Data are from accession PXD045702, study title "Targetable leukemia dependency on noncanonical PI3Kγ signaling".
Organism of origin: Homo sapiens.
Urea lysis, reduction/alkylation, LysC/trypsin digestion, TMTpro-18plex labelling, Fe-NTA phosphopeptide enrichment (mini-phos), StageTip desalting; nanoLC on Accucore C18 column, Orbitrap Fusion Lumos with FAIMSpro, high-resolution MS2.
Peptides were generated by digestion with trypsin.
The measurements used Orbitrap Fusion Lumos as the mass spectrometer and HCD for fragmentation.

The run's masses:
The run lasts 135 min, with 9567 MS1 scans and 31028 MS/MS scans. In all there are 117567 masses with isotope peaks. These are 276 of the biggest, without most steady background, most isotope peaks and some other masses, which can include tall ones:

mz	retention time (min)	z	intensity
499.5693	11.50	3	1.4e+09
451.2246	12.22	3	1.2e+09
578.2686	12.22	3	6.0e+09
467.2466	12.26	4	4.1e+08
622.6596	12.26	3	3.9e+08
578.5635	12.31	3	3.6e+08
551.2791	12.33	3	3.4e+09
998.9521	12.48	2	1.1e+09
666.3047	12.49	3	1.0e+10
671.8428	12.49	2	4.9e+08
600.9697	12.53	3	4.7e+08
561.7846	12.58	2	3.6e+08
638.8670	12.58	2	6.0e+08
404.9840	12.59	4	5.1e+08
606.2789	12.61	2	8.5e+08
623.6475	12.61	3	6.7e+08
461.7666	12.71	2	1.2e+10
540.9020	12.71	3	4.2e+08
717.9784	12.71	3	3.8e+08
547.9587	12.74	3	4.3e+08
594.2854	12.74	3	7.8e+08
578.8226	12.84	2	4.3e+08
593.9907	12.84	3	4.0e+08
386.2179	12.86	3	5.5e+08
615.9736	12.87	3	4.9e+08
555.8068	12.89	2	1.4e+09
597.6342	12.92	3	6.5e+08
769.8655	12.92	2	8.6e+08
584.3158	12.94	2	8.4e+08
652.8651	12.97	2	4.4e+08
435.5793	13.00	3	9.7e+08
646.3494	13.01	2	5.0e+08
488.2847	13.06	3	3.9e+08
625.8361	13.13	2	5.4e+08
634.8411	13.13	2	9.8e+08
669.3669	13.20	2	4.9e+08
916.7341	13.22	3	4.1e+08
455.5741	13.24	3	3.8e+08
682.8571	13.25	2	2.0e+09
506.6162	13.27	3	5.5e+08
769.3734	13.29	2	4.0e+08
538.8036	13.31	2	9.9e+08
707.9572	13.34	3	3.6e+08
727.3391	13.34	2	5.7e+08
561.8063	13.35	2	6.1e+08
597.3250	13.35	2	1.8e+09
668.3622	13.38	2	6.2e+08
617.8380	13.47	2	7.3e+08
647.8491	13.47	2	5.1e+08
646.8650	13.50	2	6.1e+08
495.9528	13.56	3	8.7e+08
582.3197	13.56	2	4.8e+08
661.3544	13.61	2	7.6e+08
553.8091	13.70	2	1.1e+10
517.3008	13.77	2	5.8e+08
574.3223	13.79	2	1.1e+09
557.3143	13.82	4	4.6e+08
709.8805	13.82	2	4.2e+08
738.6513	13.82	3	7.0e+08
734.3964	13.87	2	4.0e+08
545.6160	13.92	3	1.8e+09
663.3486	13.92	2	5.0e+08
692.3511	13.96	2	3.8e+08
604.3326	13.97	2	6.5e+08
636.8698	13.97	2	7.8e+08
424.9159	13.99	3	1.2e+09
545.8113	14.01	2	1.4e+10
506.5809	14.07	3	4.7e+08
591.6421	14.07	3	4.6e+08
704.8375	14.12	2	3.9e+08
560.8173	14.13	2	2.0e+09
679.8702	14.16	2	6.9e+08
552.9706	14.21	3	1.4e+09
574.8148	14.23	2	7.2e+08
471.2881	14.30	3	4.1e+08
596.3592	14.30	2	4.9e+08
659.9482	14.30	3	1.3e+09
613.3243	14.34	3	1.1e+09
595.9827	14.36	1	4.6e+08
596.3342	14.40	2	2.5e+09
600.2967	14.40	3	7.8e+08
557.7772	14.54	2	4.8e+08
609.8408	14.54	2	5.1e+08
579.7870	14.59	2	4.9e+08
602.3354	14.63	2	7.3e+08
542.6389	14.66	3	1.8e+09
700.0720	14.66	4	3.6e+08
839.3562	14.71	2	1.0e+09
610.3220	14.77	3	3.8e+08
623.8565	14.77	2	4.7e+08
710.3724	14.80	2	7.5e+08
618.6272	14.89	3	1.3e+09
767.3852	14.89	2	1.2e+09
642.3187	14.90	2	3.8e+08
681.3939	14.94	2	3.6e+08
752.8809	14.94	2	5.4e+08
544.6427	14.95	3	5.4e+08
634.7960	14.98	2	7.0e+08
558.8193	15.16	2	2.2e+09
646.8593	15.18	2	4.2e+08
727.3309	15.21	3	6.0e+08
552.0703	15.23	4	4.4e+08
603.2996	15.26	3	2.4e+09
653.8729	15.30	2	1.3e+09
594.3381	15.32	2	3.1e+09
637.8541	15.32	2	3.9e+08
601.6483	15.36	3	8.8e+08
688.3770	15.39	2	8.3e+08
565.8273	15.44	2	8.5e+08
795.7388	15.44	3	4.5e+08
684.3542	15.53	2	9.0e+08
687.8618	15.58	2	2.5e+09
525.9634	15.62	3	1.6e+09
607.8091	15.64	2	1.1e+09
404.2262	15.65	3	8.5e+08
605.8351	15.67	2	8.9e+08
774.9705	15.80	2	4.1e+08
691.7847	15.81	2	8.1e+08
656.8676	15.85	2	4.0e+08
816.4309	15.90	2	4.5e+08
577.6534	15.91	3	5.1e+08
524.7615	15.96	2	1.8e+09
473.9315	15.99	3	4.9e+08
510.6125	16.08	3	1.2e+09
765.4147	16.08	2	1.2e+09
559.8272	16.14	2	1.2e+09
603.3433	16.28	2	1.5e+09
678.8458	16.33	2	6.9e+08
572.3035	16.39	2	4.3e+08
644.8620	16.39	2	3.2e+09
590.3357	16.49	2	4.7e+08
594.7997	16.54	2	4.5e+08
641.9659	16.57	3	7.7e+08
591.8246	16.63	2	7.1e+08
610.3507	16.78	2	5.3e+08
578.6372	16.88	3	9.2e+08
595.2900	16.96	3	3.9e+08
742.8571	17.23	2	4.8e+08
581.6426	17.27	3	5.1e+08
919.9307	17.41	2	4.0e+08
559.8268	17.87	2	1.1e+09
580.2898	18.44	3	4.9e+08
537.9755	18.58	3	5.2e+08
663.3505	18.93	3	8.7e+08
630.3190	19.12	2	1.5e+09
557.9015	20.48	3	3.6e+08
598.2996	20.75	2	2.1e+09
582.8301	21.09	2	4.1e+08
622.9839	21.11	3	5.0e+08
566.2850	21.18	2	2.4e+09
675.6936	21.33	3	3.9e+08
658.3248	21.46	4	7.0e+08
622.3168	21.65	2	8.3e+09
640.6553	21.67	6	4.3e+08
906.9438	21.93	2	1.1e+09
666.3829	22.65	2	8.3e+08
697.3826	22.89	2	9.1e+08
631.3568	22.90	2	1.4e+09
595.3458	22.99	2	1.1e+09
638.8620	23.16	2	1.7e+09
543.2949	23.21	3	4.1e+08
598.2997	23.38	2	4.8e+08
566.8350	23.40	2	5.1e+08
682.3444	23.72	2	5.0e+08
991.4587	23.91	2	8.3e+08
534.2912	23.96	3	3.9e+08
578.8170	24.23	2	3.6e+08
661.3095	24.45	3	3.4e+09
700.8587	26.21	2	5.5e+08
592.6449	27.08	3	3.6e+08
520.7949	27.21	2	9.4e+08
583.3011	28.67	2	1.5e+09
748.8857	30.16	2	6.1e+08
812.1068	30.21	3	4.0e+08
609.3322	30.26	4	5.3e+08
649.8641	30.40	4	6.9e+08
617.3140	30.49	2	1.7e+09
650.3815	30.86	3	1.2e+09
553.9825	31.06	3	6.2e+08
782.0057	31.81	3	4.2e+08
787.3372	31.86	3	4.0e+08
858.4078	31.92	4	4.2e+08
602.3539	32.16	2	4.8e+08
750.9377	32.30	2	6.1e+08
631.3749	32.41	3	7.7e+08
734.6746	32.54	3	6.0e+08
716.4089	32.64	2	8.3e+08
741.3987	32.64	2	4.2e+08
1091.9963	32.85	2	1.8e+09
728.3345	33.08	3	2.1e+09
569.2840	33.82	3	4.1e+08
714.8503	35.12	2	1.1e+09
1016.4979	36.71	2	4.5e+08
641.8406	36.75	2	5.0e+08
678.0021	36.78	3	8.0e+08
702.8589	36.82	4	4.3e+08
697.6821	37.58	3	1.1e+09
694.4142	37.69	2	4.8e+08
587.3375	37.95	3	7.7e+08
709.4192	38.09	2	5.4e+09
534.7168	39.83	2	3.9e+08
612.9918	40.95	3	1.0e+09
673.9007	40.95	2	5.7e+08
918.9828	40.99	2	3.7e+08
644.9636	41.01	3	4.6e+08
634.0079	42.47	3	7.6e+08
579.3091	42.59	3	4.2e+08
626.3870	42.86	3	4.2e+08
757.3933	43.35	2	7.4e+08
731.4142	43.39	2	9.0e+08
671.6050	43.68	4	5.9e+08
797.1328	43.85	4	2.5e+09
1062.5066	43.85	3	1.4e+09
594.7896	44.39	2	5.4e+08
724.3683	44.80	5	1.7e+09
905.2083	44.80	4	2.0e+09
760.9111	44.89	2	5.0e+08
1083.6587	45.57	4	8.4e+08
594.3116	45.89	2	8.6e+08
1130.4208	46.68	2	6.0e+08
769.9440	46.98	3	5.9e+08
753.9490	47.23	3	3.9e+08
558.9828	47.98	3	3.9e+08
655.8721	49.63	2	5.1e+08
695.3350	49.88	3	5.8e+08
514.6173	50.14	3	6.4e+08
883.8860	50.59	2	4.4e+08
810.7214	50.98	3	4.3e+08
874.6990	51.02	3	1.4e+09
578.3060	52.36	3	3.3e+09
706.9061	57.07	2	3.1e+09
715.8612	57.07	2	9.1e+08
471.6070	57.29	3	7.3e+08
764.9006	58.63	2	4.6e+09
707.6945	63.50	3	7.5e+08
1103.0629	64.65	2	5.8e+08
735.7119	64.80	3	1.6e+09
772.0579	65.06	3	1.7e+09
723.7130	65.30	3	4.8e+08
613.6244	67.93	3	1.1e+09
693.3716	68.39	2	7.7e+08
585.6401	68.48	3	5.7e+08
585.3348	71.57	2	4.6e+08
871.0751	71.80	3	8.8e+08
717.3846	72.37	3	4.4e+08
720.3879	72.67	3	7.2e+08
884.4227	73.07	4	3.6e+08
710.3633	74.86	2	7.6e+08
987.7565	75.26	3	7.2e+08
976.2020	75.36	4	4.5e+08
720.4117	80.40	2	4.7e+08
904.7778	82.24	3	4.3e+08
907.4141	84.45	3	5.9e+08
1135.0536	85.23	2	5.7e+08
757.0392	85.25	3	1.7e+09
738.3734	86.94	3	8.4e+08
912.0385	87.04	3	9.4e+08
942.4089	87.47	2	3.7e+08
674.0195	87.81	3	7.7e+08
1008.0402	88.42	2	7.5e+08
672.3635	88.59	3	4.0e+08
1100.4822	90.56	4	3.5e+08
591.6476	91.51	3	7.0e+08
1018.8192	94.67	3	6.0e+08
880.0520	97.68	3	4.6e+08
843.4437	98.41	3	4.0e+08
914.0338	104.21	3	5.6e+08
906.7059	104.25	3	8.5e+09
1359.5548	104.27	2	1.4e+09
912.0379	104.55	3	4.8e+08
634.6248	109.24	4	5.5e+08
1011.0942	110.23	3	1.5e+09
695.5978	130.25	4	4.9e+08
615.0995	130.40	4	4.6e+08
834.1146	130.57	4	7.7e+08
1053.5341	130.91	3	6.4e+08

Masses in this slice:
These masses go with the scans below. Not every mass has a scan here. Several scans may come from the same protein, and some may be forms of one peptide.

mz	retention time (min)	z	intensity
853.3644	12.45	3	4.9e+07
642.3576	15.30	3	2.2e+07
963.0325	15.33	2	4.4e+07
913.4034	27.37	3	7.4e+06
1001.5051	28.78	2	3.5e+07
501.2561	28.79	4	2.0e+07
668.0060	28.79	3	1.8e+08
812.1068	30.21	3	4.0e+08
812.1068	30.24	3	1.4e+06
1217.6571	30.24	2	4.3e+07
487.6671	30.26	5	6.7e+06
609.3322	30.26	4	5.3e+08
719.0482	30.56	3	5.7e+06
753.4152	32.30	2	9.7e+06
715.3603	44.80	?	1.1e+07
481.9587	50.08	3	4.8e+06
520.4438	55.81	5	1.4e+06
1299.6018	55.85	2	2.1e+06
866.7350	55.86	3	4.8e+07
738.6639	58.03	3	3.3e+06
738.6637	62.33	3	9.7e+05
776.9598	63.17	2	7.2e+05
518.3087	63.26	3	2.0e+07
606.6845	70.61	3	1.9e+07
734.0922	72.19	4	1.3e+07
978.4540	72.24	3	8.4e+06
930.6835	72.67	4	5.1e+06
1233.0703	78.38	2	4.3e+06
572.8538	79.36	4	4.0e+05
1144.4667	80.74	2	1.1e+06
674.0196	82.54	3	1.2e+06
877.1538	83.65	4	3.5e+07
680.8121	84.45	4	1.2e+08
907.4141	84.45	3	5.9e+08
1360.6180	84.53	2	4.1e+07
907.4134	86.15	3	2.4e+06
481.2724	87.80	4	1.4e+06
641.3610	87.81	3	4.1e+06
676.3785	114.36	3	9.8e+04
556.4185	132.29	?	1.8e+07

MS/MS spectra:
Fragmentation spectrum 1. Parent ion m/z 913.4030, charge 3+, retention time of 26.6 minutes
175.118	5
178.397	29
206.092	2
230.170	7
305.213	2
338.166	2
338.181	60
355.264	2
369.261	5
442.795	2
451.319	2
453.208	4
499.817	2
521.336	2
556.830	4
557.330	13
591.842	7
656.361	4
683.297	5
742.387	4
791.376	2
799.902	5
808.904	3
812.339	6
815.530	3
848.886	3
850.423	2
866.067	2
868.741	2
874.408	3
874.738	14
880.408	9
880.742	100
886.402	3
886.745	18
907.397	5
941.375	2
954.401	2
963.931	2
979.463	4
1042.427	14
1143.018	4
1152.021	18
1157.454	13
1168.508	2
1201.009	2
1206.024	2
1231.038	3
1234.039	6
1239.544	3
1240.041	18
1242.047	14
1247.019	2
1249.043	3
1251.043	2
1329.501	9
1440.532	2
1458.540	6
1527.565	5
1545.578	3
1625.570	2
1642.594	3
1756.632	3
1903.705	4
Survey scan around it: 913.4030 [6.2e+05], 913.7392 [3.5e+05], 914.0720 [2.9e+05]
ID: (tmtpro)-K(tmtpro)FNDS(ph)EGDDTEETEDYR
Reliability: 99%
Source protein: Bcl-2-associated transcription factor 1 (BCLAF1, Q9NYF8)
What each peak is: 175.118 y1+; 338.181 y2+; 453.208 y3+; 683.297 y5+; 812.339 y6+; 941.375 y7+; 1042.427 y8+; 1157.454 y9+; 1329.501 y11+; 1458.540 y12+; 369.261 b1++; 442.795 b2++; 499.817 b3++; 557.330 b4++; 791.376 b8++; 848.886 b9++; 963.931 b11++; 1201.009 b15++; 1440.532 y12-H2O+; 1527.565 y13-H3PO4+; 1642.594 y14-H3PO4+; 1756.632 y15-H3PO4+; 1903.705 y16-H3PO4+; 591.842 b5-H3PO4++; 656.361 b6-H3PO4++; 742.387 b8-H3PO4++; 799.902 b9-H3PO4++; 850.423 b10-H3PO4++; 979.463 b12-H3PO4++; 1152.021 b15-H3PO4++; 880.742 precursor-H3PO4+++; 907.397 precursor-H2O+++; 305.213 intact tag

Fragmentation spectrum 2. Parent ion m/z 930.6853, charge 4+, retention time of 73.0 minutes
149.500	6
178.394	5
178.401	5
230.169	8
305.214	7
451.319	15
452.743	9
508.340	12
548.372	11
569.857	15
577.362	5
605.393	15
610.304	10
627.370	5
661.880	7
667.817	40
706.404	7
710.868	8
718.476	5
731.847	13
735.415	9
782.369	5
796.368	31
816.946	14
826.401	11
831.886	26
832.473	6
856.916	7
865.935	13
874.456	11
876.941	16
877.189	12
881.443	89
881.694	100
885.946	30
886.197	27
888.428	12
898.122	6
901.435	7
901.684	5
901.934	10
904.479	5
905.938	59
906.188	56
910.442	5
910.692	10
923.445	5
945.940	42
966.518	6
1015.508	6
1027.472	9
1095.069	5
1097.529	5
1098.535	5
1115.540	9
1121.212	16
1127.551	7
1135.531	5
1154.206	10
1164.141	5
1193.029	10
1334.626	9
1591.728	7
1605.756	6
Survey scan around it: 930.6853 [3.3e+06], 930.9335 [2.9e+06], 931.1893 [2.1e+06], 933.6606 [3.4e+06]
ID: (tmtpro)-GRAEGEWEDQEALDYFS(ph)DK(tmtpro)ES(ph)GK(tmtpro) as its M+1 isotope
Reliability: 98%
Source protein: Bcl-2-associated transcription factor 1 (BCLAF1, Q9NYF8)
What each peak is: 451.319 y1+; 508.340 y2+; 904.479 b6+; 452.743 b6++; 610.304 b8++; 1334.626 b9+; 667.817 b9++; 731.847 b10++; 1591.728 b11+; 796.368 b11++; 831.886 b12++; 888.428 b13++; 945.940 b14++; 1027.472 b15++; 577.362 y3-H3PO4+; 706.404 y4-H3PO4+; 569.857 y5-H3PO4++; 627.370 y6-H3PO4++; 710.868 y7-H3PO4++; 865.935 y9-H3PO4++; 923.445 y10-H3PO4++; 1015.508 y12-H3PO4++; 905.938 precursor-H3PO4++++; 305.214 intact tag; 906.188 precursor-H3PO4++++ iso1

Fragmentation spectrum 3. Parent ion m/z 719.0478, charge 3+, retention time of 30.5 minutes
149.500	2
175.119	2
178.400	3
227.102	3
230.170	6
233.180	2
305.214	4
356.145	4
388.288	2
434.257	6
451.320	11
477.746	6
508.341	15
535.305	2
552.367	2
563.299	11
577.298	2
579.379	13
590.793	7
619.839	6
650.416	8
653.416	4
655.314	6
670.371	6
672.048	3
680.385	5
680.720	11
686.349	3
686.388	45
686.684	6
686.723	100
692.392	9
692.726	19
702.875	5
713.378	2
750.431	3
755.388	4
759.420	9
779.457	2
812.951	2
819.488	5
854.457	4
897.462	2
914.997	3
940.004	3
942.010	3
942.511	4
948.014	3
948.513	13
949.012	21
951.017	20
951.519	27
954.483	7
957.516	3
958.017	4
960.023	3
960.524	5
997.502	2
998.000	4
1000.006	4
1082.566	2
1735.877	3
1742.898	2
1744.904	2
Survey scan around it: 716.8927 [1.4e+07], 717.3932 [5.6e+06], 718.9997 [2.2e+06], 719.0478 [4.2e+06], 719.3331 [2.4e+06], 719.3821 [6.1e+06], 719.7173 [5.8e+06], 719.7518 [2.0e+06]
ID: (tmtpro)-ETGYVVERPS(ph)TTK(tmtpro)
Reliability: 99%
Source protein: Bcl-2-associated transcription factor 1 (BCLAF1, Q9NYF8)
What each peak is: 451.320 y1+; 552.367 y2+; 653.416 y3+; 434.257 b1+; 535.305 b2+; 755.388 b4+; 854.457 b5+; 1082.566 b7+; 619.839 b8++; 819.488 y5-H3PO4+; 702.875 b10-H3PO4++; 686.388 precursor-H3PO4+++; 713.378 precursor-NH3+++; 305.214 intact tag; 686.723 precursor-H3PO4+++ iso1

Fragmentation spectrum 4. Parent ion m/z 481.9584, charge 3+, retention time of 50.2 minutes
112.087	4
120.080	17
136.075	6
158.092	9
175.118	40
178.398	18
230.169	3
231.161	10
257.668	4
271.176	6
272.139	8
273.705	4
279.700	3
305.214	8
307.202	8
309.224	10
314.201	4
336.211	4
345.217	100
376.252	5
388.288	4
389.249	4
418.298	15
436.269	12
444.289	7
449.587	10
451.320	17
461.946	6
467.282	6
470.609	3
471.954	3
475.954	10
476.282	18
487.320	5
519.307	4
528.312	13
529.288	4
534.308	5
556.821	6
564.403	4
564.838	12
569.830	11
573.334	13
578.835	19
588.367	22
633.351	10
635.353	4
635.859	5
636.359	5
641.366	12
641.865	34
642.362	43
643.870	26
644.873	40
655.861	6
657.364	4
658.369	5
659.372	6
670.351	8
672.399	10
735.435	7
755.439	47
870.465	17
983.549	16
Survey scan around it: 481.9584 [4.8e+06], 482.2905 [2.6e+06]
ID: (tmtpro)-RIDIS(-h2o)PSTLR
Reliability: 90%
Source protein: Bcl-2-associated transcription factor 1 (BCLAF1, Q9NYF8)
What each peak is: 175.118 y1+; 389.249 y3+; 476.282 y4+; 573.334 y5+; 755.439 y7+; 870.465 y8+; 983.549 y9+; 231.161 b1++; 345.217 b3++; 436.269 b5++; 528.312 b7++; 578.835 b8++; 158.092 y1-NH3+; 271.176 y2-NH3+; 672.399 b3-NH3+; 336.211 b3-H2O++; 519.307 b7-H2O++; 569.830 b8-H2O++; 475.954 precursor-H2O+++; 112.087 imm R-NH3; 305.214 intact tag

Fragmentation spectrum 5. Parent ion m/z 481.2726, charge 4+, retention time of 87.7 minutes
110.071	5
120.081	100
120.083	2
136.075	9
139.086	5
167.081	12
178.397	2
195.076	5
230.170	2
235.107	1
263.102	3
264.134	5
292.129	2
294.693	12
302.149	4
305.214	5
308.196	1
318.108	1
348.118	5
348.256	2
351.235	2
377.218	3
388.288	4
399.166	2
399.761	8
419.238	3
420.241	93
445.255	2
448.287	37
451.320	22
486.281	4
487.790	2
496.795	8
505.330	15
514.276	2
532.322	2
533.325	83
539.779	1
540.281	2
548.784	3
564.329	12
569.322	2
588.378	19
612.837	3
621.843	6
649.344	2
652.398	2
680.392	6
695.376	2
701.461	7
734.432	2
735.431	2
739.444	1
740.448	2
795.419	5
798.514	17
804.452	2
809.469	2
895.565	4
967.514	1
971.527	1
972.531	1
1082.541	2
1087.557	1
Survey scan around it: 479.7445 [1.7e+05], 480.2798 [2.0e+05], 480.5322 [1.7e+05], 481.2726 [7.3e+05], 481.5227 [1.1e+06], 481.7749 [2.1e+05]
ID: (tmtpro)-DLFDYS(-h2o)PPLHK(tmtpro)
Reliability: 90%
Source protein: Bcl-2-associated transcription factor 1 (BCLAF1, Q9NYF8)
What each peak is: 451.320 y1+; 588.378 y2+; 294.693 y2++; 701.461 y3+; 351.235 y3++; 798.514 y4+; 399.761 y4++; 895.565 y5+; 448.287 y5++; 564.329 y7++; 621.843 y8++; 695.376 y9++; 420.241 b1+; 533.325 b2+; 680.392 b3+; 795.419 b4+; 612.837 y8-H2O++; 505.330 a2+; 652.398 a3+; 139.086 int(S(-h2o)P-CO); 167.081 int(S(-h2o)P); 235.107 int(FD-CO); 263.102 int(FD); 264.134 int(S(-h2o)PP); 308.196 int(PPL); 348.118 int(DYS(-h2o)); 377.218 int(S(-h2o)PPL); 445.255 int(PPLH); 110.071 imm H; 120.081 imm F; 136.075 imm Y; 305.214 intact tag

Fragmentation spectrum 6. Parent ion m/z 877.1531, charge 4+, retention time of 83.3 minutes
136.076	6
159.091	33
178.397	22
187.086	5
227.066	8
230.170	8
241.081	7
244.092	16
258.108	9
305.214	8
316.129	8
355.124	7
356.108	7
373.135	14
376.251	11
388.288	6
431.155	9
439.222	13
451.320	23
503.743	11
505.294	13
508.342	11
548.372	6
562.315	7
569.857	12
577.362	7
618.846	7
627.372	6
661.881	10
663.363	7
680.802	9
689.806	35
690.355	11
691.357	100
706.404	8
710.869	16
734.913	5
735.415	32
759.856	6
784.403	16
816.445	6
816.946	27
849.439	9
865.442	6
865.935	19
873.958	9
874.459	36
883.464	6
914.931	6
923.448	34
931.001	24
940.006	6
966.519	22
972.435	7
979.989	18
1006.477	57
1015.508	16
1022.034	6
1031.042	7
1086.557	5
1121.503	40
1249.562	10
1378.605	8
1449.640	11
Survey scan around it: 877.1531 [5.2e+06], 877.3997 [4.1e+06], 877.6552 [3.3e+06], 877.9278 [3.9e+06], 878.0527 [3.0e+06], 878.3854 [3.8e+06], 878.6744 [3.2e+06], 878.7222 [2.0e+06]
ID: (tmtpro)-AEGEWEDQEALDYFS(ph)DK(tmtpro)ES(ph)GK(tmtpro)
Reliability: 99%
Source protein: Bcl-2-associated transcription factor 1 (BCLAF1, Q9NYF8)
What each peak is: 451.320 y1+; 508.342 y2+; 618.846 y5++; 759.856 y7++; 914.931 y9++; 972.435 y10++; 376.251 b1+; 505.294 b2+; 562.315 b3+; 691.357 b4+; 1006.477 b6+; 1121.503 b7+; 1249.562 b8+; 1378.605 b9+; 1449.640 b10+; 577.362 y3-H3PO4+; 706.404 y4-H3PO4+; 569.857 y5-H3PO4++; 627.372 y6-H3PO4++; 710.869 y7-H3PO4++; 784.403 y8-H3PO4++; 865.935 y9-H3PO4++; 923.448 y10-H3PO4++; 979.989 y11-H3PO4++; 1015.508 y12-H3PO4++; 663.363 a4+; 244.092 int(DQ); 258.108 int(QE); 316.129 int(EW); 355.124 int(EDQ-H2O); 373.135 int(EDQ); 431.155 int(WED); 136.076 imm Y; 159.091 imm W; 305.214 intact tag

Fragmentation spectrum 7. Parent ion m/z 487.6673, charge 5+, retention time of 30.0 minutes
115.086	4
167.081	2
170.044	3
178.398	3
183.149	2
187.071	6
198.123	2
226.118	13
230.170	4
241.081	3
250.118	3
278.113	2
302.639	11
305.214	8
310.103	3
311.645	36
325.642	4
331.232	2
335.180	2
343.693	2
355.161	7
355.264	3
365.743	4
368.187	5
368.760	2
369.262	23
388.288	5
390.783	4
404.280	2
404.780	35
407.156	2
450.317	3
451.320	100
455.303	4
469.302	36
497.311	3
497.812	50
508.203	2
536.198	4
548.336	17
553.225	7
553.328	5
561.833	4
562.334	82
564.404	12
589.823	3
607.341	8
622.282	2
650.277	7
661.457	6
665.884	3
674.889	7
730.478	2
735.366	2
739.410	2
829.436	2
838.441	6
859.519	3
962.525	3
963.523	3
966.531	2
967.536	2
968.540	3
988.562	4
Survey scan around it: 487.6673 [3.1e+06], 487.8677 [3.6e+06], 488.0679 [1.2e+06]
ID: (tmtpro)-K(tmtpro)AEGEPQEES(ph)PLK(tmtpro)
Reliability: 99%
Source protein: Bcl-2-associated transcription factor 1 (BCLAF1, Q9NYF8)
What each peak is: 451.320 y1+; 564.404 y2+; 661.457 y3+; 331.232 y3++; 369.262 b1++; 404.780 b2++; 469.302 b3++; 497.812 b4++; 562.334 b5++; 674.889 b7++; 739.410 b8++; 730.478 y4-H3PO4+; 365.743 y4-H3PO4++; 859.519 y5-H3PO4+; 988.562 y6-H3PO4+; 607.341 y8-H3PO4++; 553.328 b5-H2O++; 665.884 b7-H2O++; 838.441 b10-H3PO4++; 187.071 int(EG); 198.123 int(PQ-CO); 226.118 int(PQ); 355.161 int(EPQ); 305.214 intact tag

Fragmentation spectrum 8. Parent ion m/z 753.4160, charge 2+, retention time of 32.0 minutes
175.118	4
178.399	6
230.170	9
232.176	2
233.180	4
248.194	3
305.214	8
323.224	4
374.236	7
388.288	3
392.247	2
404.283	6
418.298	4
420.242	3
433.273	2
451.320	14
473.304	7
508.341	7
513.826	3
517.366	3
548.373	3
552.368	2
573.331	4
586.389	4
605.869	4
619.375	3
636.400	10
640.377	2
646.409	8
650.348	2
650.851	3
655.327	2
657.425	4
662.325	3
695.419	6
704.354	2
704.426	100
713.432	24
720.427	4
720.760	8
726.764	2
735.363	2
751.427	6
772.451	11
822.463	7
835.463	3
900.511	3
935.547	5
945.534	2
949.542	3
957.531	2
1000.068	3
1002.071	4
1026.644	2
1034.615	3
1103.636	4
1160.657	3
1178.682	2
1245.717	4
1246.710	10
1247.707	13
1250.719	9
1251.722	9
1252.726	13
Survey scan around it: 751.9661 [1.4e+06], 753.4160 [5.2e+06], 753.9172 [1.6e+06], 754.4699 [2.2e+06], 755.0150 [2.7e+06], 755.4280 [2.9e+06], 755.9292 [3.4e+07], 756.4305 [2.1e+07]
ID: (tmtpro)-S(ph)VLADQGK(tmtpro)
Reliability: 99%
Source protein: Bcl-2-associated transcription factor 1 (BCLAF1, Q9NYF8)
What each peak is: 451.320 y1+; 508.341 y2+; 636.400 y3+; 751.427 y4+; 822.463 y5+; 935.547 y6+; 1034.615 y7+; 619.375 y3-NH3+; 473.304 b2-H3PO4+; 586.389 b3-H3PO4+; 657.425 b4-H3PO4+; 772.451 b5-H3PO4+; 900.511 b6-H3PO4+; 957.531 b7-H3PO4+; 704.426 precursor-H3PO4++; 305.214 intact tag

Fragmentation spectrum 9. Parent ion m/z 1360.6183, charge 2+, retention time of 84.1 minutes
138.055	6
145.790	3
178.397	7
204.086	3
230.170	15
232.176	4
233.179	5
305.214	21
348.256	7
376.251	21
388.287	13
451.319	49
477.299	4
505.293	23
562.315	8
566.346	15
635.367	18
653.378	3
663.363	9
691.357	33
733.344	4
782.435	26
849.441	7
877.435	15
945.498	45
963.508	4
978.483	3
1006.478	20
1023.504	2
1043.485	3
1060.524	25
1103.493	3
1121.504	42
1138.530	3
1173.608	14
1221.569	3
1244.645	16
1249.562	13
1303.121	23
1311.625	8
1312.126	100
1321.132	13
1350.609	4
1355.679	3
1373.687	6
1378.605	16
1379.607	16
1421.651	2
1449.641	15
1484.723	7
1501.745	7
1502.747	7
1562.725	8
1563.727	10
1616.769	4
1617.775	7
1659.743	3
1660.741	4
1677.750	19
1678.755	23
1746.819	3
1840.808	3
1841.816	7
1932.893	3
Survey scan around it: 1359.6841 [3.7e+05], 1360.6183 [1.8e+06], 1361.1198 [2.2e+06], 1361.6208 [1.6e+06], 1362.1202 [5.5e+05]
Compared with scan 6, this peptide measures about 785.36 Da lighter. Shared peaks include that scan's b3+, b4+, b6+, b7+, b8+, b9+, b10+ and y1+.
ID: (tmtpro)-AEGEWEDQEALDYFS(ph)DK(tmtpro)
Reliability: 99%
Source protein: Bcl-2-associated transcription factor 1 (BCLAF1, Q9NYF8)
What each peak is: 451.319 y1+; 566.346 y2+; 733.344 y3+; 376.251 b1+; 505.293 b2+; 562.315 b3+; 691.357 b4+; 877.435 b5+; 1006.478 b6+; 1121.504 b7+; 1249.562 b8+; 1378.605 b9+; 1449.641 b10+; 1562.725 b11+; 1677.750 b12+; 1840.808 b13+; 635.367 y3-H3PO4+; 782.435 y4-H3PO4+; 945.498 y5-H3PO4+; 1060.524 y6-H3PO4+; 1173.608 y7-H3PO4+; 1244.645 y8-H3PO4+; 1373.687 y9-H3PO4+; 1501.745 y10-H3PO4+; 1616.769 y11-H3PO4+; 1103.493 b7-H2O+; 1659.743 b12-H2O+; 1660.741 b12-NH3+; 348.256 a1+; 477.299 a2+; 663.363 a4+; 849.441 a5+; 978.483 a6+; 1221.569 a8+; 1350.609 a9+; 1421.651 a10+; 1311.625 precursor-H3PO4++; 305.214 intact tag; 1379.607 b9+ iso1; 1502.747 y10-H3PO4+ iso1; 1563.727 b11+ iso1; 1617.775 y11-H3PO4+ iso1; 1678.755 b12+ iso1; 1841.816 b13+ iso1

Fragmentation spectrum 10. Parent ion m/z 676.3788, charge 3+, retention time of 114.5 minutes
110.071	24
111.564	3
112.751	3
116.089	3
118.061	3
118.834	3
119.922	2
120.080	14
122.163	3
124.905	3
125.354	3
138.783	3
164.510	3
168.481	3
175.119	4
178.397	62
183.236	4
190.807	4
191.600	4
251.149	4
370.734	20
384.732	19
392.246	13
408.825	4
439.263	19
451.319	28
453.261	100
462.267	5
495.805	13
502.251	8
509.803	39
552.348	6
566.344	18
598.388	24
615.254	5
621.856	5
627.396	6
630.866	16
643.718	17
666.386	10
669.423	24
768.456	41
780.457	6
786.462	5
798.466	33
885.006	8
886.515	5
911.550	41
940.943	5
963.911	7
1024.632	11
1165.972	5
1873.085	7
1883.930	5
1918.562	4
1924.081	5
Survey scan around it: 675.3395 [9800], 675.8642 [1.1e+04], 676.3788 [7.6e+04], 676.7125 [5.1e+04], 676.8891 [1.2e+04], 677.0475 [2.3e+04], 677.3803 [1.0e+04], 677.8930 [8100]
ID: (tmtpro)-SPPS(ph)LHLLEAFK(tmtpro)
Reliability: 90%
Could also be: (tmtpro)-S(ph)PPSLHLLEAFK(tmtpro) - 5%
Source protein: Centriole and centriolar satellite protein OFD1 (OFD1, O75665)
What each peak is for the first candidate: 451.319 y1+; 598.388 y2+; 669.423 y3+; 798.466 y4+; 911.550 y5+; 1024.632 y6+; 392.246 b1+; 502.251 b6++; 780.457 y4-H2O+; 768.456 b5-H3PO4+; 453.261 b6-H3PO4++; 509.803 b7-H3PO4++; 566.344 b8-H3PO4++; 630.866 b9-H3PO4++; 666.386 b10-H3PO4++; 643.718 precursor-H3PO4+++; 251.149 int(LH); 110.071 imm H; 120.080 imm F

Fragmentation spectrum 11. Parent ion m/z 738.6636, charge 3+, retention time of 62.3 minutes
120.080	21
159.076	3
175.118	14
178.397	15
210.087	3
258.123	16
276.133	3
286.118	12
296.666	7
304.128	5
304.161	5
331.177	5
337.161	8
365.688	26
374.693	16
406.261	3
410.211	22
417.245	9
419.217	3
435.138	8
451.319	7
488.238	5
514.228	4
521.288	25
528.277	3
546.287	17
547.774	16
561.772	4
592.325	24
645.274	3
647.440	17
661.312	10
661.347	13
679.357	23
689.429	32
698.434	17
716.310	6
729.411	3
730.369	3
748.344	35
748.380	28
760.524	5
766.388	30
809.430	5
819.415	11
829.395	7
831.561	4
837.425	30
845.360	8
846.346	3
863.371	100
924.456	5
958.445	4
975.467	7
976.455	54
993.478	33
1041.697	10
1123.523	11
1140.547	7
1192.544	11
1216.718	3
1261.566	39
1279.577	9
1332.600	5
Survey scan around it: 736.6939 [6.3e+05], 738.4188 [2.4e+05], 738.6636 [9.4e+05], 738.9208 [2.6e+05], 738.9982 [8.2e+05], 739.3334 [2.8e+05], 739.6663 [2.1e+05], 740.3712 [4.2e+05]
ID: (tmtpro)-TDASSASS(ph)FLDSDELER
Reliability: 98%
Source protein: RNA-binding protein 39 (RBM39, Q14498)
What each peak is: 175.118 y1+; 304.161 y2+; 417.245 y3+; 546.287 y4+; 661.312 y5+; 748.344 y6+; 863.371 y7+; 976.455 y8+; 1123.523 y9+; 406.261 b1+; 521.288 b2+; 592.325 b3+; 679.357 b4+; 766.388 b5+; 837.425 b6+; 924.456 b7+; 528.277 y4-H2O+; 845.360 y7-H2O+; 846.346 y7-NH3+; 958.445 y8-H2O+; 1192.544 y10-H3PO4+; 1279.577 y11-H3PO4+; 661.347 b4-H2O+; 748.380 b5-H2O+; 819.415 b6-H2O+; 993.478 b8-H3PO4+; 1140.547 b9-H3PO4+; 809.430 a6+; 159.076 int(AS); 120.080 imm F

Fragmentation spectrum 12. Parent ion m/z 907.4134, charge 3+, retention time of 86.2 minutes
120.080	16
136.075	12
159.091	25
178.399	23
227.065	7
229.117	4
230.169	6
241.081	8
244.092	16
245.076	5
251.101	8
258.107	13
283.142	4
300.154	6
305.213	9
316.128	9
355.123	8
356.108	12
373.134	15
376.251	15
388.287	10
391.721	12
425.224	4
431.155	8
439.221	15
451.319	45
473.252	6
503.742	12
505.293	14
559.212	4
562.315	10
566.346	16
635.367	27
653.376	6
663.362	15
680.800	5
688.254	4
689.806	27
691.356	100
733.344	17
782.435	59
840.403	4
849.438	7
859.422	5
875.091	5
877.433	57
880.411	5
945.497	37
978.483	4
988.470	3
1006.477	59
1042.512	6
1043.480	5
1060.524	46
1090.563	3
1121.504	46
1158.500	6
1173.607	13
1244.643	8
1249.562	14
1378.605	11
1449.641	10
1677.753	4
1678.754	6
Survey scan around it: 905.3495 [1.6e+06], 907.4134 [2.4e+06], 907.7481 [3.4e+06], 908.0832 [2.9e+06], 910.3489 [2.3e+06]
The same neutral mass as scan 9, at another charge, but 2 min later. The peaks in common include that scan's b7+, b8+, b9+, b10+, b12+, y1+, y2+ and y3+.
ID: (tmtpro)-AEGEWEDQEALDYFS(ph)DK(tmtpro)
Reliability: 99%
Source protein: Bcl-2-associated transcription factor 1 (BCLAF1, Q9NYF8)
What each peak is: 451.319 y1+; 566.346 y2+; 733.344 y3+; 880.411 y4+; 1043.480 y5+; 1158.500 y6+; 376.251 b1+; 505.293 b2+; 562.315 b3+; 691.356 b4+; 877.433 b5+; 1006.477 b6+; 1121.504 b7+; 1249.562 b8+; 1378.605 b9+; 1449.641 b10+; 1677.753 b12+; 635.367 y3-H3PO4+; 782.435 y4-H3PO4+; 391.721 y4-H3PO4++; 945.497 y5-H3PO4+; 473.252 y5-H3PO4++; 1060.524 y6-H3PO4+; 1173.607 y7-H3PO4+; 1244.643 y8-H3PO4+; 859.422 b5-H2O+; 988.470 b6-H2O+; 663.362 a4+; 849.438 a5+; 978.483 a6+; 227.065 int(ED-H2O); 229.117 int(LD); 244.092 int(DQ); 245.076 int(ED); 258.107 int(QE); 300.154 int(ALD); 316.128 int(EW); 355.123 int(EDQ-H2O); 373.134 int(EDQ); 431.155 int(WED); 559.212 int(WEDQ); 120.080 imm F; 136.075 imm Y; 159.091 imm W; 305.213 intact tag; 1678.754 b12+ iso1

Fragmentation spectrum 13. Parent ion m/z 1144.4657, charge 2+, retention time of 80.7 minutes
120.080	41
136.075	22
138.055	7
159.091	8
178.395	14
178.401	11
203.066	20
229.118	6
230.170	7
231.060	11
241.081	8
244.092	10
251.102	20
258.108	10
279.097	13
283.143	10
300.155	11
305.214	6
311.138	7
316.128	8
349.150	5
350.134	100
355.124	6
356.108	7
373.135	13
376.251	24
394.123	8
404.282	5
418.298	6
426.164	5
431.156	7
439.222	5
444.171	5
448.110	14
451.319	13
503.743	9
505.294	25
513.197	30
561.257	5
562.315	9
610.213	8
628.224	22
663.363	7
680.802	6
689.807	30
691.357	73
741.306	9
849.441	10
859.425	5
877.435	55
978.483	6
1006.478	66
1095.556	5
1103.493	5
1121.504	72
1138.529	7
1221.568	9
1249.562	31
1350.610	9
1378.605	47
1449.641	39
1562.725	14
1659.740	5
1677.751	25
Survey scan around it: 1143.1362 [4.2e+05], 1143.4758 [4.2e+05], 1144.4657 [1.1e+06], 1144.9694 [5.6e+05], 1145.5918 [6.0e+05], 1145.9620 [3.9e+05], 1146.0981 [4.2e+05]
Compared with scan 12, the neutral mass is about 432.30 Da lighter. Recurring here: that scan's b4+, b5+, b6+, b7+, b8+, b9+, b10+ and b12+. Moved by the same mass: that scan's y4+ to 448.110 (y3+ here).
ID: (tmtpro)-AEGEWEDQEALDYFS(ph)D
Reliability: 99%
Source protein: Bcl-2-associated transcription factor 1 (BCLAF1, Q9NYF8)
What each peak is: 448.110 y3+; 376.251 b1+; 505.294 b2+; 562.315 b3+; 691.357 b4+; 877.435 b5+; 1006.478 b6+; 1121.504 b7+; 1249.562 b8+; 1378.605 b9+; 1449.641 b10+; 1562.725 b11+; 1677.751 b12+; 203.066 y2-H3PO4+; 350.134 y3-H3PO4+; 513.197 y4-H3PO4+; 628.224 y5-H3PO4+; 741.306 y6-H3PO4+; 859.425 b5-H2O+; 1103.493 b7-H2O+; 1659.740 b12-H2O+; 663.363 a4+; 849.441 a5+; 978.483 a6+; 1221.568 a8+; 1350.610 a9+; 229.118 int(LD); 244.092 int(DQ); 251.102 int(DY-CO); 258.108 int(QE); 279.097 int(DY); 283.143 int(YF-CO); 300.155 int(ALD); 311.138 int(YF); 316.128 int(EW); 355.124 int(EDQ-H2O); 373.135 int(EDQ); 426.164 int(DYF); 431.156 int(WED); 444.171 int(DQEA); 120.080 imm F; 136.075 imm Y; 159.091 imm W; 305.214 intact tag

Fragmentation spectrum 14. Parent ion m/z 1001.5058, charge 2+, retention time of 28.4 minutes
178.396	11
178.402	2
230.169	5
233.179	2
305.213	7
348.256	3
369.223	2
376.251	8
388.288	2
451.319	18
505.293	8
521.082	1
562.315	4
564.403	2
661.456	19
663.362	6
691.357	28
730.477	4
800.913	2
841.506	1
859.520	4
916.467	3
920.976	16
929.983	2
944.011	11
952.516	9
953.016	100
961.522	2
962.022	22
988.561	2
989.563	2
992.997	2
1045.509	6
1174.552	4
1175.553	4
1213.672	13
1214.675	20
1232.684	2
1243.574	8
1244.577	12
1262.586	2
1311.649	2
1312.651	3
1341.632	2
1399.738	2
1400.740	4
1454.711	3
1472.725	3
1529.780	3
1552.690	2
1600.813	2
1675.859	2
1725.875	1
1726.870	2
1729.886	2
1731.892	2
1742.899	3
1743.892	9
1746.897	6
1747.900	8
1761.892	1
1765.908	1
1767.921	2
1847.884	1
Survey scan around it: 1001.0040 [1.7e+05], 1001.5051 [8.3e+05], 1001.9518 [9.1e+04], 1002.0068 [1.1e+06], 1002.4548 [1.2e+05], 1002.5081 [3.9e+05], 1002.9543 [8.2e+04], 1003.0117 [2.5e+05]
Compared with scan 7, this peptide measures about 432.30 Da lighter. The peaks in common include scan 7's y1+, y2+ and y3+.
ID: (tmtpro)-AEGEPQEES(ph)PLK(tmtpro)
Reliability: 99%
Source protein: Bcl-2-associated transcription factor 1 (BCLAF1, Q9NYF8)
What each peak is: 451.319 y1+; 564.403 y2+; 661.456 y3+; 1311.649 y8+; 376.251 b1+; 505.293 b2+; 562.315 b3+; 691.357 b4+; 916.467 b6+; 1045.509 b7+; 1174.552 b8+; 730.477 y4-H3PO4+; 859.520 y5-H3PO4+; 988.561 y6-H3PO4+; 1213.672 y8-H3PO4+; 1399.738 y10-H3PO4+; 1243.574 b9-H3PO4+; 348.256 a1+; 663.362 a4+; 952.516 precursor-H3PO4++; 992.997 precursor-NH3++; 305.213 intact tag; 1175.553 b8+ iso1

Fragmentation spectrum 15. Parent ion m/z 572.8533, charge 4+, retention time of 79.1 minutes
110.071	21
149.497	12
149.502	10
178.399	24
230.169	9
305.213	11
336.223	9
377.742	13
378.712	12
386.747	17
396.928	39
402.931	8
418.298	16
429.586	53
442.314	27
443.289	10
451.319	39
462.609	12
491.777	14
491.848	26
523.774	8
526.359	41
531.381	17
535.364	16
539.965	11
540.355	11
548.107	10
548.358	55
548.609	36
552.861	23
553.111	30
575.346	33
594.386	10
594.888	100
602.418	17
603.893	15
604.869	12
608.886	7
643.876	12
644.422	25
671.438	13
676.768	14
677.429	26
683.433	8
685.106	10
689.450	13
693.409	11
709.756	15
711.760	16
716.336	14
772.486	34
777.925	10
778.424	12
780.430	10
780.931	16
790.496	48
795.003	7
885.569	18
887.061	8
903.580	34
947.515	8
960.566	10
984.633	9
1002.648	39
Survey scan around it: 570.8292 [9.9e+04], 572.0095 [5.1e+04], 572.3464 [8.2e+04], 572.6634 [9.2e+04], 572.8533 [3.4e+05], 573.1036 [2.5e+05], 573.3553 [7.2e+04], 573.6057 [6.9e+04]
ID: (tmtpro)-LLASTLVHS(ph)VK(tmtpro)K(tmtpro)
Reliability: 99%
Source protein: Bcl-2-associated transcription factor 1 (BCLAF1, Q9NYF8)
What each peak is: 451.319 y1+; 442.314 y2++; 491.848 y3++; 575.346 y4++; 643.876 y5++; 429.586 y5+++; 693.409 y6++; 462.609 y6+++; 418.298 b1+; 531.381 b2+; 602.418 b3+; 689.450 b4+; 790.496 b5+; 903.580 b6+; 1002.648 b7+; 526.359 y4-H3PO4++; 594.888 y5-H3PO4++; 644.422 y6-H3PO4++; 795.003 y9-H3PO4++; 887.061 y11-H3PO4++; 671.438 b4-H2O+; 772.486 b5-H2O+; 885.569 b6-H2O+; 984.633 b7-H2O+; 604.869 b9-H3PO4++; 548.358 precursor-H3PO4++++; 110.071 imm H; 305.213 intact tag; 548.609 precursor-H3PO4++++ iso1

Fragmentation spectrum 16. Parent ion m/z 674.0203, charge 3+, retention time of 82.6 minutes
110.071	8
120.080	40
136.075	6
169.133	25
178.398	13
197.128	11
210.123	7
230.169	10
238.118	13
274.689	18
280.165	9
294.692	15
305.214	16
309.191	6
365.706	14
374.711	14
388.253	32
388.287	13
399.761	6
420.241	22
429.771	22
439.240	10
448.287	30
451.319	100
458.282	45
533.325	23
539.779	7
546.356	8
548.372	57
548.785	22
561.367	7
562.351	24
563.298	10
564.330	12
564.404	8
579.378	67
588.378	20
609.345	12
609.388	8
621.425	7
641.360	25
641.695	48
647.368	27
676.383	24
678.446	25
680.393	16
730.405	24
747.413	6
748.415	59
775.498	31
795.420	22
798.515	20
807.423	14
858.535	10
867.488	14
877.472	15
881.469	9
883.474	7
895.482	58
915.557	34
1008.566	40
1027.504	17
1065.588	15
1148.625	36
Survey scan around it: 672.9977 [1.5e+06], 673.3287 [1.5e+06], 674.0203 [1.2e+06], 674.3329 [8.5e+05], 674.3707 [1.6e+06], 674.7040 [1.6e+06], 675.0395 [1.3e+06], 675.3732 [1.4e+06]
Compared with scan 5, this peptide measures about 97.98 Da heavier. Recurring here: scan 5's b3+, b4+, y1+, y2+, y2++, y4+, y4++ and y5++.
ID: (tmtpro)-DLFDYS(ph)PPLHK(tmtpro)
Reliability: 99%
Source protein: Bcl-2-associated transcription factor 1 (BCLAF1, Q9NYF8)
What each peak is: 451.319 y1+; 588.378 y2+; 294.692 y2++; 798.515 y4+; 399.761 y4++; 448.287 y5++; 420.241 b1+; 533.325 b2+; 680.393 b3+; 795.420 b4+; 564.330 y7-H3PO4++; 1027.504 b6-H3PO4+; 641.360 precursor-H3PO4+++; 110.071 imm H; 120.080 imm F; 136.075 imm Y; 305.214 intact tag; 641.695 precursor-H3PO4+++ iso1

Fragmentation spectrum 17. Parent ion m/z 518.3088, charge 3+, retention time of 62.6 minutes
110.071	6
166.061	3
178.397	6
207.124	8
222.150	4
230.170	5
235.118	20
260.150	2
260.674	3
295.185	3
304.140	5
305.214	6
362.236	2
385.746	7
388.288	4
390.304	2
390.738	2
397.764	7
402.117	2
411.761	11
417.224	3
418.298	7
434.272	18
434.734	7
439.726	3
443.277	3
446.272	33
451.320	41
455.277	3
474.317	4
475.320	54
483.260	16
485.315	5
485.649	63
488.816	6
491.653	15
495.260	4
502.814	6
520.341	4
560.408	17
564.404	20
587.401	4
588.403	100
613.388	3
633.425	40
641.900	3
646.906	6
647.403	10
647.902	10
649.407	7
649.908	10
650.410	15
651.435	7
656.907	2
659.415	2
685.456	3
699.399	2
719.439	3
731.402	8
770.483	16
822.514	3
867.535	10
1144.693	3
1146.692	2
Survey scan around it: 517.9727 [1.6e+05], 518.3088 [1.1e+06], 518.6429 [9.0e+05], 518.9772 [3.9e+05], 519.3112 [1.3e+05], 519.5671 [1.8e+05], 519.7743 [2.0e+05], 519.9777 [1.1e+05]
ID: (tmtpro)-IGLPHS(ph)IK(tmtpro)
Reliability: 99%
Source protein: RNA-binding protein 39 (RBM39, Q14498)
What each peak is: 451.320 y1+; 564.404 y2+; 731.402 y3+; 434.734 y4++; 483.260 y5++; 418.298 b1+; 475.320 b2+; 588.403 b3+; 685.456 b4+; 822.514 b5+; 411.761 b5++; 495.260 b6++; 633.425 y3-H3PO4+; 770.483 y4-H3PO4+; 385.746 y4-H3PO4++; 867.535 y5-H3PO4+; 434.272 y5-H3PO4++; 446.272 b6-H3PO4++; 502.814 b7-H3PO4++; 390.304 a1+; 560.408 a3+; 485.649 precursor-H3PO4+++; 207.124 int(PH-CO); 235.118 int(PH); 402.117 int(PHS(ph)); 110.071 imm H; 305.214 intact tag

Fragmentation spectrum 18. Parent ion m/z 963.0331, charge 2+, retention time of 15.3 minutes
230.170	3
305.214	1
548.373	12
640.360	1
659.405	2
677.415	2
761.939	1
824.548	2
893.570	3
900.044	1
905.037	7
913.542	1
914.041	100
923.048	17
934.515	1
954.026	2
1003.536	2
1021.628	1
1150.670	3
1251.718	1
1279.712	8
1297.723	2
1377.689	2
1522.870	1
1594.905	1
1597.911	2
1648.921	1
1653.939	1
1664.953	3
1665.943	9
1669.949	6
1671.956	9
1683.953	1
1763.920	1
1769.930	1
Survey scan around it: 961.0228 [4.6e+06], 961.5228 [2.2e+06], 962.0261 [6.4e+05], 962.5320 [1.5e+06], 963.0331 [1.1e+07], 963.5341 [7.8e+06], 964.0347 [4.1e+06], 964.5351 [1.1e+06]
ID: (tmtpro)-SK(tmtpro)S(ph)QEEPK(tmtpro)
Reliability: 98%
Source protein: Bcl-2-associated transcription factor 1 (BCLAF1, Q9NYF8)
What each peak is: 548.373 y2+; 677.415 y3+; 934.515 y5+; 824.548 b2+; 1377.689 b6+; 659.405 y3-H2O+; 1003.536 y6-H3PO4+; 893.570 b3-H3PO4+; 1021.628 b4-H3PO4+; 1150.670 b5-H3PO4+; 1279.712 b6-H3PO4+; 640.360 b6-H3PO4++; 914.041 precursor-H3PO4++; 954.026 precursor-H2O++; 305.214 intact tag

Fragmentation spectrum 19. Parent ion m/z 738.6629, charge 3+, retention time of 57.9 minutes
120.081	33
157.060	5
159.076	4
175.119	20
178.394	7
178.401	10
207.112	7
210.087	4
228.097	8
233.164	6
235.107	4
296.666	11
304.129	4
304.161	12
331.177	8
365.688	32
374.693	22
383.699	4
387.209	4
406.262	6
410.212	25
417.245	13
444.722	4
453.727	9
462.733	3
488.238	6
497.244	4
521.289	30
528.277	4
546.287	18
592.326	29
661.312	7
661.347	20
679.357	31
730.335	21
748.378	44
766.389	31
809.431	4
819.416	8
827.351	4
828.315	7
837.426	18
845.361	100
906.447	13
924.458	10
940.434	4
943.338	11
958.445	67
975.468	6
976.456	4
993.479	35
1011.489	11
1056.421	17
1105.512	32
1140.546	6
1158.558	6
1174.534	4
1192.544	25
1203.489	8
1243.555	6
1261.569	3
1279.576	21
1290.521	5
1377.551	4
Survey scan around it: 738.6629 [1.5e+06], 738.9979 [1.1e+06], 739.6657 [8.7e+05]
Same precursor as scan 11, but 4 min earlier. A modification may sit on another residue here, which would move the fragments between the two sites. Shared peaks include that scan's b5+, b6+, b7+, y1+, y2+, y3+, y4+ and y5+.
ID: (tmtpro)-TDASSASSFLDS(ph)DELER
Reliability: 99%
Source protein: RNA-binding protein 39 (RBM39, Q14498)
What each peak is: 175.119 y1+; 304.161 y2+; 417.245 y3+; 546.287 y4+; 661.312 y5+; 828.315 y6+; 943.338 y7+; 1056.421 y8+; 1203.489 y9+; 1290.521 y10+; 1377.551 y11+; 406.262 b1+; 521.289 b2+; 592.326 b3+; 679.357 b4+; 766.389 b5+; 837.426 b6+; 924.458 b7+; 1011.489 b8+; 1158.558 b9+; 528.277 y4-H2O+; 730.335 y6-H3PO4+; 845.361 y7-H3PO4+; 958.445 y8-H3PO4+; 1105.512 y9-H3PO4+; 1192.544 y10-H3PO4+; 1279.576 y11-H3PO4+; 661.347 b4-H2O+; 748.378 b5-H2O+; 819.416 b6-H2O+; 906.447 b7-H2O+; 993.479 b8-H2O+; 1140.546 b9-H2O+; 809.431 a6+; 159.076 int(AS); 207.112 int(SF-CO); 235.107 int(SF); 120.081 imm F

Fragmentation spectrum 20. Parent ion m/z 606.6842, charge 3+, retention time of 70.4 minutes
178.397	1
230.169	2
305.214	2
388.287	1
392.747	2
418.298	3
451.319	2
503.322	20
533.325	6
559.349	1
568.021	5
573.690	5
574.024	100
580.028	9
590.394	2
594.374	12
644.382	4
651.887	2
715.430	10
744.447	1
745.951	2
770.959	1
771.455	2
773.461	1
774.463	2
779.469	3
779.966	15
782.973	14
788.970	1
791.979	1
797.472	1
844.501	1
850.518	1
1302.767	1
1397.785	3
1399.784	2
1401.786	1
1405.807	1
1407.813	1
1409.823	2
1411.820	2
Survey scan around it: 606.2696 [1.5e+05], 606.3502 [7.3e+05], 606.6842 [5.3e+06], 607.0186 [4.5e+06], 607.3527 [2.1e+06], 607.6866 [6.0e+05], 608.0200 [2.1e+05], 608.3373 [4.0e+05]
ID: (tmtpro)-IDIS(ph)PSTLRK(tmtpro)
Reliability: 90%
Source protein: Bcl-2-associated transcription factor 1 (BCLAF1, Q9NYF8)
What each peak is: 451.319 y1+; 503.322 y6++; 418.298 b1+; 533.325 b2+; 590.394 y2-NH3+; 594.374 y8-H3PO4++; 1302.767 y9-H3PO4+; 651.887 y9-H3PO4++; 715.430 b4-H3PO4+; 574.024 precursor-H3PO4+++; 305.214 intact tag

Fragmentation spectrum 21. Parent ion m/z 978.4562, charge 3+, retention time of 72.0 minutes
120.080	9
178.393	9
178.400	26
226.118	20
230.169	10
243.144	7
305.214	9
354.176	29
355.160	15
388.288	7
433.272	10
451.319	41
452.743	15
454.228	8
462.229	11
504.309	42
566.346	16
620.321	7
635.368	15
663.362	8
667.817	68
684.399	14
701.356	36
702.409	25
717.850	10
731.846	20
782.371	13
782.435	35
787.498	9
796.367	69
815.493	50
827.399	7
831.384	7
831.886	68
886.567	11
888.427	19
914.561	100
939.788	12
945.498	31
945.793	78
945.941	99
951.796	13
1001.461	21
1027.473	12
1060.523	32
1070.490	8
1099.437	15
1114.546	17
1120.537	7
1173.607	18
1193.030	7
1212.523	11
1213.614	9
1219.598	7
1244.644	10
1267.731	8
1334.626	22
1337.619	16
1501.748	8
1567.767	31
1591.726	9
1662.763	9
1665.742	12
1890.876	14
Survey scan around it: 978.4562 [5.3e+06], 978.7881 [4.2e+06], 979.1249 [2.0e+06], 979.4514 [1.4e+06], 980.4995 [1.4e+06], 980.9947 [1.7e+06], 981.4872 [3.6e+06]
Against scan 9, this peptide measures about 213.12 Da heavier. The peaks in common include scan 9's y1+ and y2+. Shifted by that mass: that scan's b6+ to 1219.598 (b8+ here), b7+ to 1334.626 (b9+ here), b9+ to 1591.726 (b11+ here), b10+ to 1662.763 (b12+ here), b12+ to 1890.876 (b14+ here).
ID: (tmtpro)-GRAEGEWEDQEALDYFS(ph)DK(tmtpro)
Reliability: 98%
Source protein: Bcl-2-associated transcription factor 1 (BCLAF1, Q9NYF8)
What each peak is: 451.319 y1+; 566.346 y2+; 452.743 b6++; 1219.598 b8+; 1334.626 b9+; 667.817 b9++; 731.846 b10++; 1591.726 b11+; 796.367 b11++; 1662.763 b12+; 831.886 b12++; 888.427 b13++; 1890.876 b14+; 945.941 b14++; 1027.473 b15++; 635.368 y3-H3PO4+; 782.435 y4-H3PO4+; 945.498 y5-H3PO4+; 1060.523 y6-H3PO4+; 1173.607 y7-H3PO4+; 1244.644 y8-H3PO4+; 1501.748 y10-H3PO4+; 1193.030 b18-H3PO4++; 945.793 precursor-H3PO4+++; 120.080 imm F; 305.214 intact tag

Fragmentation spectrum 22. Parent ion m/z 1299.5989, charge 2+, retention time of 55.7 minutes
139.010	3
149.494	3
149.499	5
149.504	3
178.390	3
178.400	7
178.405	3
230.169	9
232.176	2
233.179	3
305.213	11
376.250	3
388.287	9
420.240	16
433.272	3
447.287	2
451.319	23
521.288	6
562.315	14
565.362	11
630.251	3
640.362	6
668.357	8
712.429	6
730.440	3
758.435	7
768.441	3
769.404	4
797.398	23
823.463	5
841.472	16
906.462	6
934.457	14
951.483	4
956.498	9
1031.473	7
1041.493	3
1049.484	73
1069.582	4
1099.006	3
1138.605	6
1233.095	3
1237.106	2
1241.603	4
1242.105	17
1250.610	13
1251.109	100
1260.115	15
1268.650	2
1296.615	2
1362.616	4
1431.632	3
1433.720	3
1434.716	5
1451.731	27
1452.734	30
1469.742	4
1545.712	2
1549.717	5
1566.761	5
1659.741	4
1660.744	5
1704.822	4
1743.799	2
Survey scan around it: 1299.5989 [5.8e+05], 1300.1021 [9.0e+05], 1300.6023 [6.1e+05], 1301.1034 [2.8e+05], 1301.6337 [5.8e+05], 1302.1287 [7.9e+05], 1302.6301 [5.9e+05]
ID: (tmtpro)-DTFEHDPSES(ph)IDEFNK(tmtpro)
Reliability: 98%
Source protein: Bcl-2-associated transcription factor 1 (BCLAF1, Q9NYF8)
What each peak is: 451.319 y1+; 565.362 y2+; 712.429 y3+; 841.472 y4+; 956.498 y5+; 1069.582 y6+; 1549.717 y10+; 420.240 b1+; 521.288 b2+; 668.357 b3+; 797.398 b4+; 934.457 b5+; 1049.484 b6+; 1362.616 b9+; 823.463 y4-H2O+; 1138.605 y7-H3PO4+; 1451.731 y10-H3PO4+; 1566.761 y11-H3PO4+; 1031.473 b6-H2O+; 1431.632 b10-H3PO4+; 1659.741 b12-H3PO4+; 640.362 a3+; 769.404 a4+; 906.462 a5+; 1250.610 precursor-H3PO4++; 305.213 intact tag; 1452.734 y10-H3PO4+ iso1; 1660.744 b12-H3PO4+ iso1

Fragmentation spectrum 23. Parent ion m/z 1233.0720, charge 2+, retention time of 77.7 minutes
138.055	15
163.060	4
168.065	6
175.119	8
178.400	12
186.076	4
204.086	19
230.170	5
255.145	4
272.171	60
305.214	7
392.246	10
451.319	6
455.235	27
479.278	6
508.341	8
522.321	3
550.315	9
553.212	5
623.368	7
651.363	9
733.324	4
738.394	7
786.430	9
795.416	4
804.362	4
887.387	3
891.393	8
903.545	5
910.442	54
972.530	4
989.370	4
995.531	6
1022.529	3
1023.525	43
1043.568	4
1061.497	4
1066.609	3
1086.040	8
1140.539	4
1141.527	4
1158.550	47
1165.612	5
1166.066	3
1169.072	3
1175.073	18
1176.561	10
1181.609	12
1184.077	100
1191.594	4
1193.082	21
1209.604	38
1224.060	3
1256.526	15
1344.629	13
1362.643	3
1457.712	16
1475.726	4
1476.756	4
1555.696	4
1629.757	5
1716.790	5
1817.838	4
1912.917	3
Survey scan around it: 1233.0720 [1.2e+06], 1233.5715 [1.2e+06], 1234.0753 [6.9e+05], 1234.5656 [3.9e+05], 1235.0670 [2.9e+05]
ID: (tmtpro)-SSATSGDIWPGLSAYDNS(ph)PR
Reliability: 99%
Source protein: Bcl-2-associated transcription factor 1 (BCLAF1, Q9NYF8)
What each peak is: 175.119 y1+; 272.171 y2+; 553.212 y4+; 989.370 y8+; 1256.526 y11+; 1555.696 y13+; 392.246 b1+; 479.278 b2+; 550.315 b3+; 651.363 b4+; 738.394 b5+; 795.416 b6+; 910.442 b7+; 1023.525 b8+; 1209.604 b9+; 1476.756 b12+; 1912.917 b16+; 255.145 y2-NH3+; 455.235 y4-H3PO4+; 733.324 y6-H3PO4+; 804.362 y7-H3PO4+; 891.393 y8-H3PO4+; 1061.497 y10-H3PO4+; 1158.550 y11-H3PO4+; 1344.629 y12-H3PO4+; 1457.712 y13-H3PO4+; 1629.757 y15-H3PO4+; 1716.790 y16-H3PO4+; 1817.838 y17-H3PO4+; 1191.594 b9-H2O+; 522.321 a3+; 623.368 a4+; 995.531 a8+; 1181.609 a9+; 1184.077 precursor-H3PO4++; 1224.060 precursor-H2O++; 305.214 intact tag

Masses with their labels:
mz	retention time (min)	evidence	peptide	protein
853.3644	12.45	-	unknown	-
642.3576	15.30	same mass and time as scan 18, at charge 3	(tmtpro)-SK(tmtpro)S(ph)QEEPK(tmtpro)	BCLAF1
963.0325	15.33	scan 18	(tmtpro)-SK(tmtpro)S(ph)QEEPK(tmtpro)	BCLAF1
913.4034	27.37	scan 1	(tmtpro)-K(tmtpro)FNDS(ph)EGDDTEETEDYR	BCLAF1
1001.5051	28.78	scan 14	(tmtpro)-AEGEPQEES(ph)PLK(tmtpro)	BCLAF1
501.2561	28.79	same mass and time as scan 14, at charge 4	(tmtpro)-AEGEPQEES(ph)PLK(tmtpro)	BCLAF1
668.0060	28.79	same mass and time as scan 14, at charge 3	(tmtpro)-AEGEPQEES(ph)PLK(tmtpro)	BCLAF1
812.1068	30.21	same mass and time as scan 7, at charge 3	(tmtpro)-K(tmtpro)AEGEPQEES(ph)PLK(tmtpro)	BCLAF1
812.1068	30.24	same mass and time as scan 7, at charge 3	(tmtpro)-K(tmtpro)AEGEPQEES(ph)PLK(tmtpro)	BCLAF1
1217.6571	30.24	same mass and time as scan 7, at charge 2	(tmtpro)-K(tmtpro)AEGEPQEES(ph)PLK(tmtpro)	BCLAF1
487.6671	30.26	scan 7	(tmtpro)-K(tmtpro)AEGEPQEES(ph)PLK(tmtpro)	BCLAF1
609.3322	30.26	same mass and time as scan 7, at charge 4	(tmtpro)-K(tmtpro)AEGEPQEES(ph)PLK(tmtpro)	BCLAF1
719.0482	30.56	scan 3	(tmtpro)-ETGYVVERPS(ph)TTK(tmtpro)	BCLAF1
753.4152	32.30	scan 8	(tmtpro)-S(ph)VLADQGK(tmtpro)	BCLAF1
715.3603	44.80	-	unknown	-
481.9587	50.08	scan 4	(tmtpro)-RIDIS(-h2o)PSTLR	BCLAF1
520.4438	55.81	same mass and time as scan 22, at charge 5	(tmtpro)-DTFEHDPSES(ph)IDEFNK(tmtpro)	BCLAF1
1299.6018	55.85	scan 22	(tmtpro)-DTFEHDPSES(ph)IDEFNK(tmtpro)	BCLAF1
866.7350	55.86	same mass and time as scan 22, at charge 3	(tmtpro)-DTFEHDPSES(ph)IDEFNK(tmtpro)	BCLAF1
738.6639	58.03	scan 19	(tmtpro)-TDASSASSFLDS(ph)DELER	RBM39
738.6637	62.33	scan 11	(tmtpro)-TDASSASS(ph)FLDSDELER	RBM39
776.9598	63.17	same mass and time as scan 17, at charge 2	(tmtpro)-IGLPHS(ph)IK(tmtpro)	RBM39
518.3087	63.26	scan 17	(tmtpro)-IGLPHS(ph)IK(tmtpro)	RBM39
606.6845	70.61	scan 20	(tmtpro)-IDIS(ph)PSTLRK(tmtpro)	BCLAF1
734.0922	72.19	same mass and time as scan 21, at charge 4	(tmtpro)-GRAEGEWEDQEALDYFS(ph)DK(tmtpro)	BCLAF1
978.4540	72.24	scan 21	(tmtpro)-GRAEGEWEDQEALDYFS(ph)DK(tmtpro)	BCLAF1
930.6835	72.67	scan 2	(tmtpro)-GRAEGEWEDQEALDYFS(ph)DK(tmtpro)ES(ph)GK(tmtpro) as its M+1 isotope	BCLAF1
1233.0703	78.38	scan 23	(tmtpro)-SSATSGDIWPGLSAYDNS(ph)PR	BCLAF1
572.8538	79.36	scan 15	(tmtpro)-LLASTLVHS(ph)VK(tmtpro)K(tmtpro)	BCLAF1
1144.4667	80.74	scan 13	(tmtpro)-AEGEWEDQEALDYFS(ph)D	BCLAF1
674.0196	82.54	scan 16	(tmtpro)-DLFDYS(ph)PPLHK(tmtpro)	BCLAF1
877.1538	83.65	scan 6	(tmtpro)-AEGEWEDQEALDYFS(ph)DK(tmtpro)ES(ph)GK(tmtpro)	BCLAF1
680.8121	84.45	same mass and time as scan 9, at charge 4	(tmtpro)-AEGEWEDQEALDYFS(ph)DK(tmtpro)	BCLAF1
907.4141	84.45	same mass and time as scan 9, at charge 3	(tmtpro)-AEGEWEDQEALDYFS(ph)DK(tmtpro)	BCLAF1
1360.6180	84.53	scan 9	(tmtpro)-AEGEWEDQEALDYFS(ph)DK(tmtpro)	BCLAF1
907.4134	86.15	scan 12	(tmtpro)-AEGEWEDQEALDYFS(ph)DK(tmtpro)	BCLAF1
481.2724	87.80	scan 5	(tmtpro)-DLFDYS(-h2o)PPLHK(tmtpro)	BCLAF1
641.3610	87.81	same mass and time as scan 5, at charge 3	(tmtpro)-DLFDYS(-h2o)PPLHK(tmtpro)	BCLAF1
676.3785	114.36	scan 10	(tmtpro)-SPPS(ph)LHLLEAFK(tmtpro) (site uncertain)	OFD1
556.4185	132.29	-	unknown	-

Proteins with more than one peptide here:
- Scans 1, 2, 3, 4, 5, 6, 7, 8, 9, 12, 13, 14, 15, 16, 18, 20, 21, 22 and 23: 17 peptides of Bcl-2-associated transcription factor 1 (BCLAF1, Q9NYF8). These scans cover residues 168-224, 369-391, 393-409, 414-421, 463-475, 507-517, 570-581 and 654-664 of its 920 residues.
- Scans 11, 17 and 19: 2 peptides of RNA-binding protein 39 (RBM39, Q14498). These scans cover residues 112-119 and 330-346 of its 530 residues.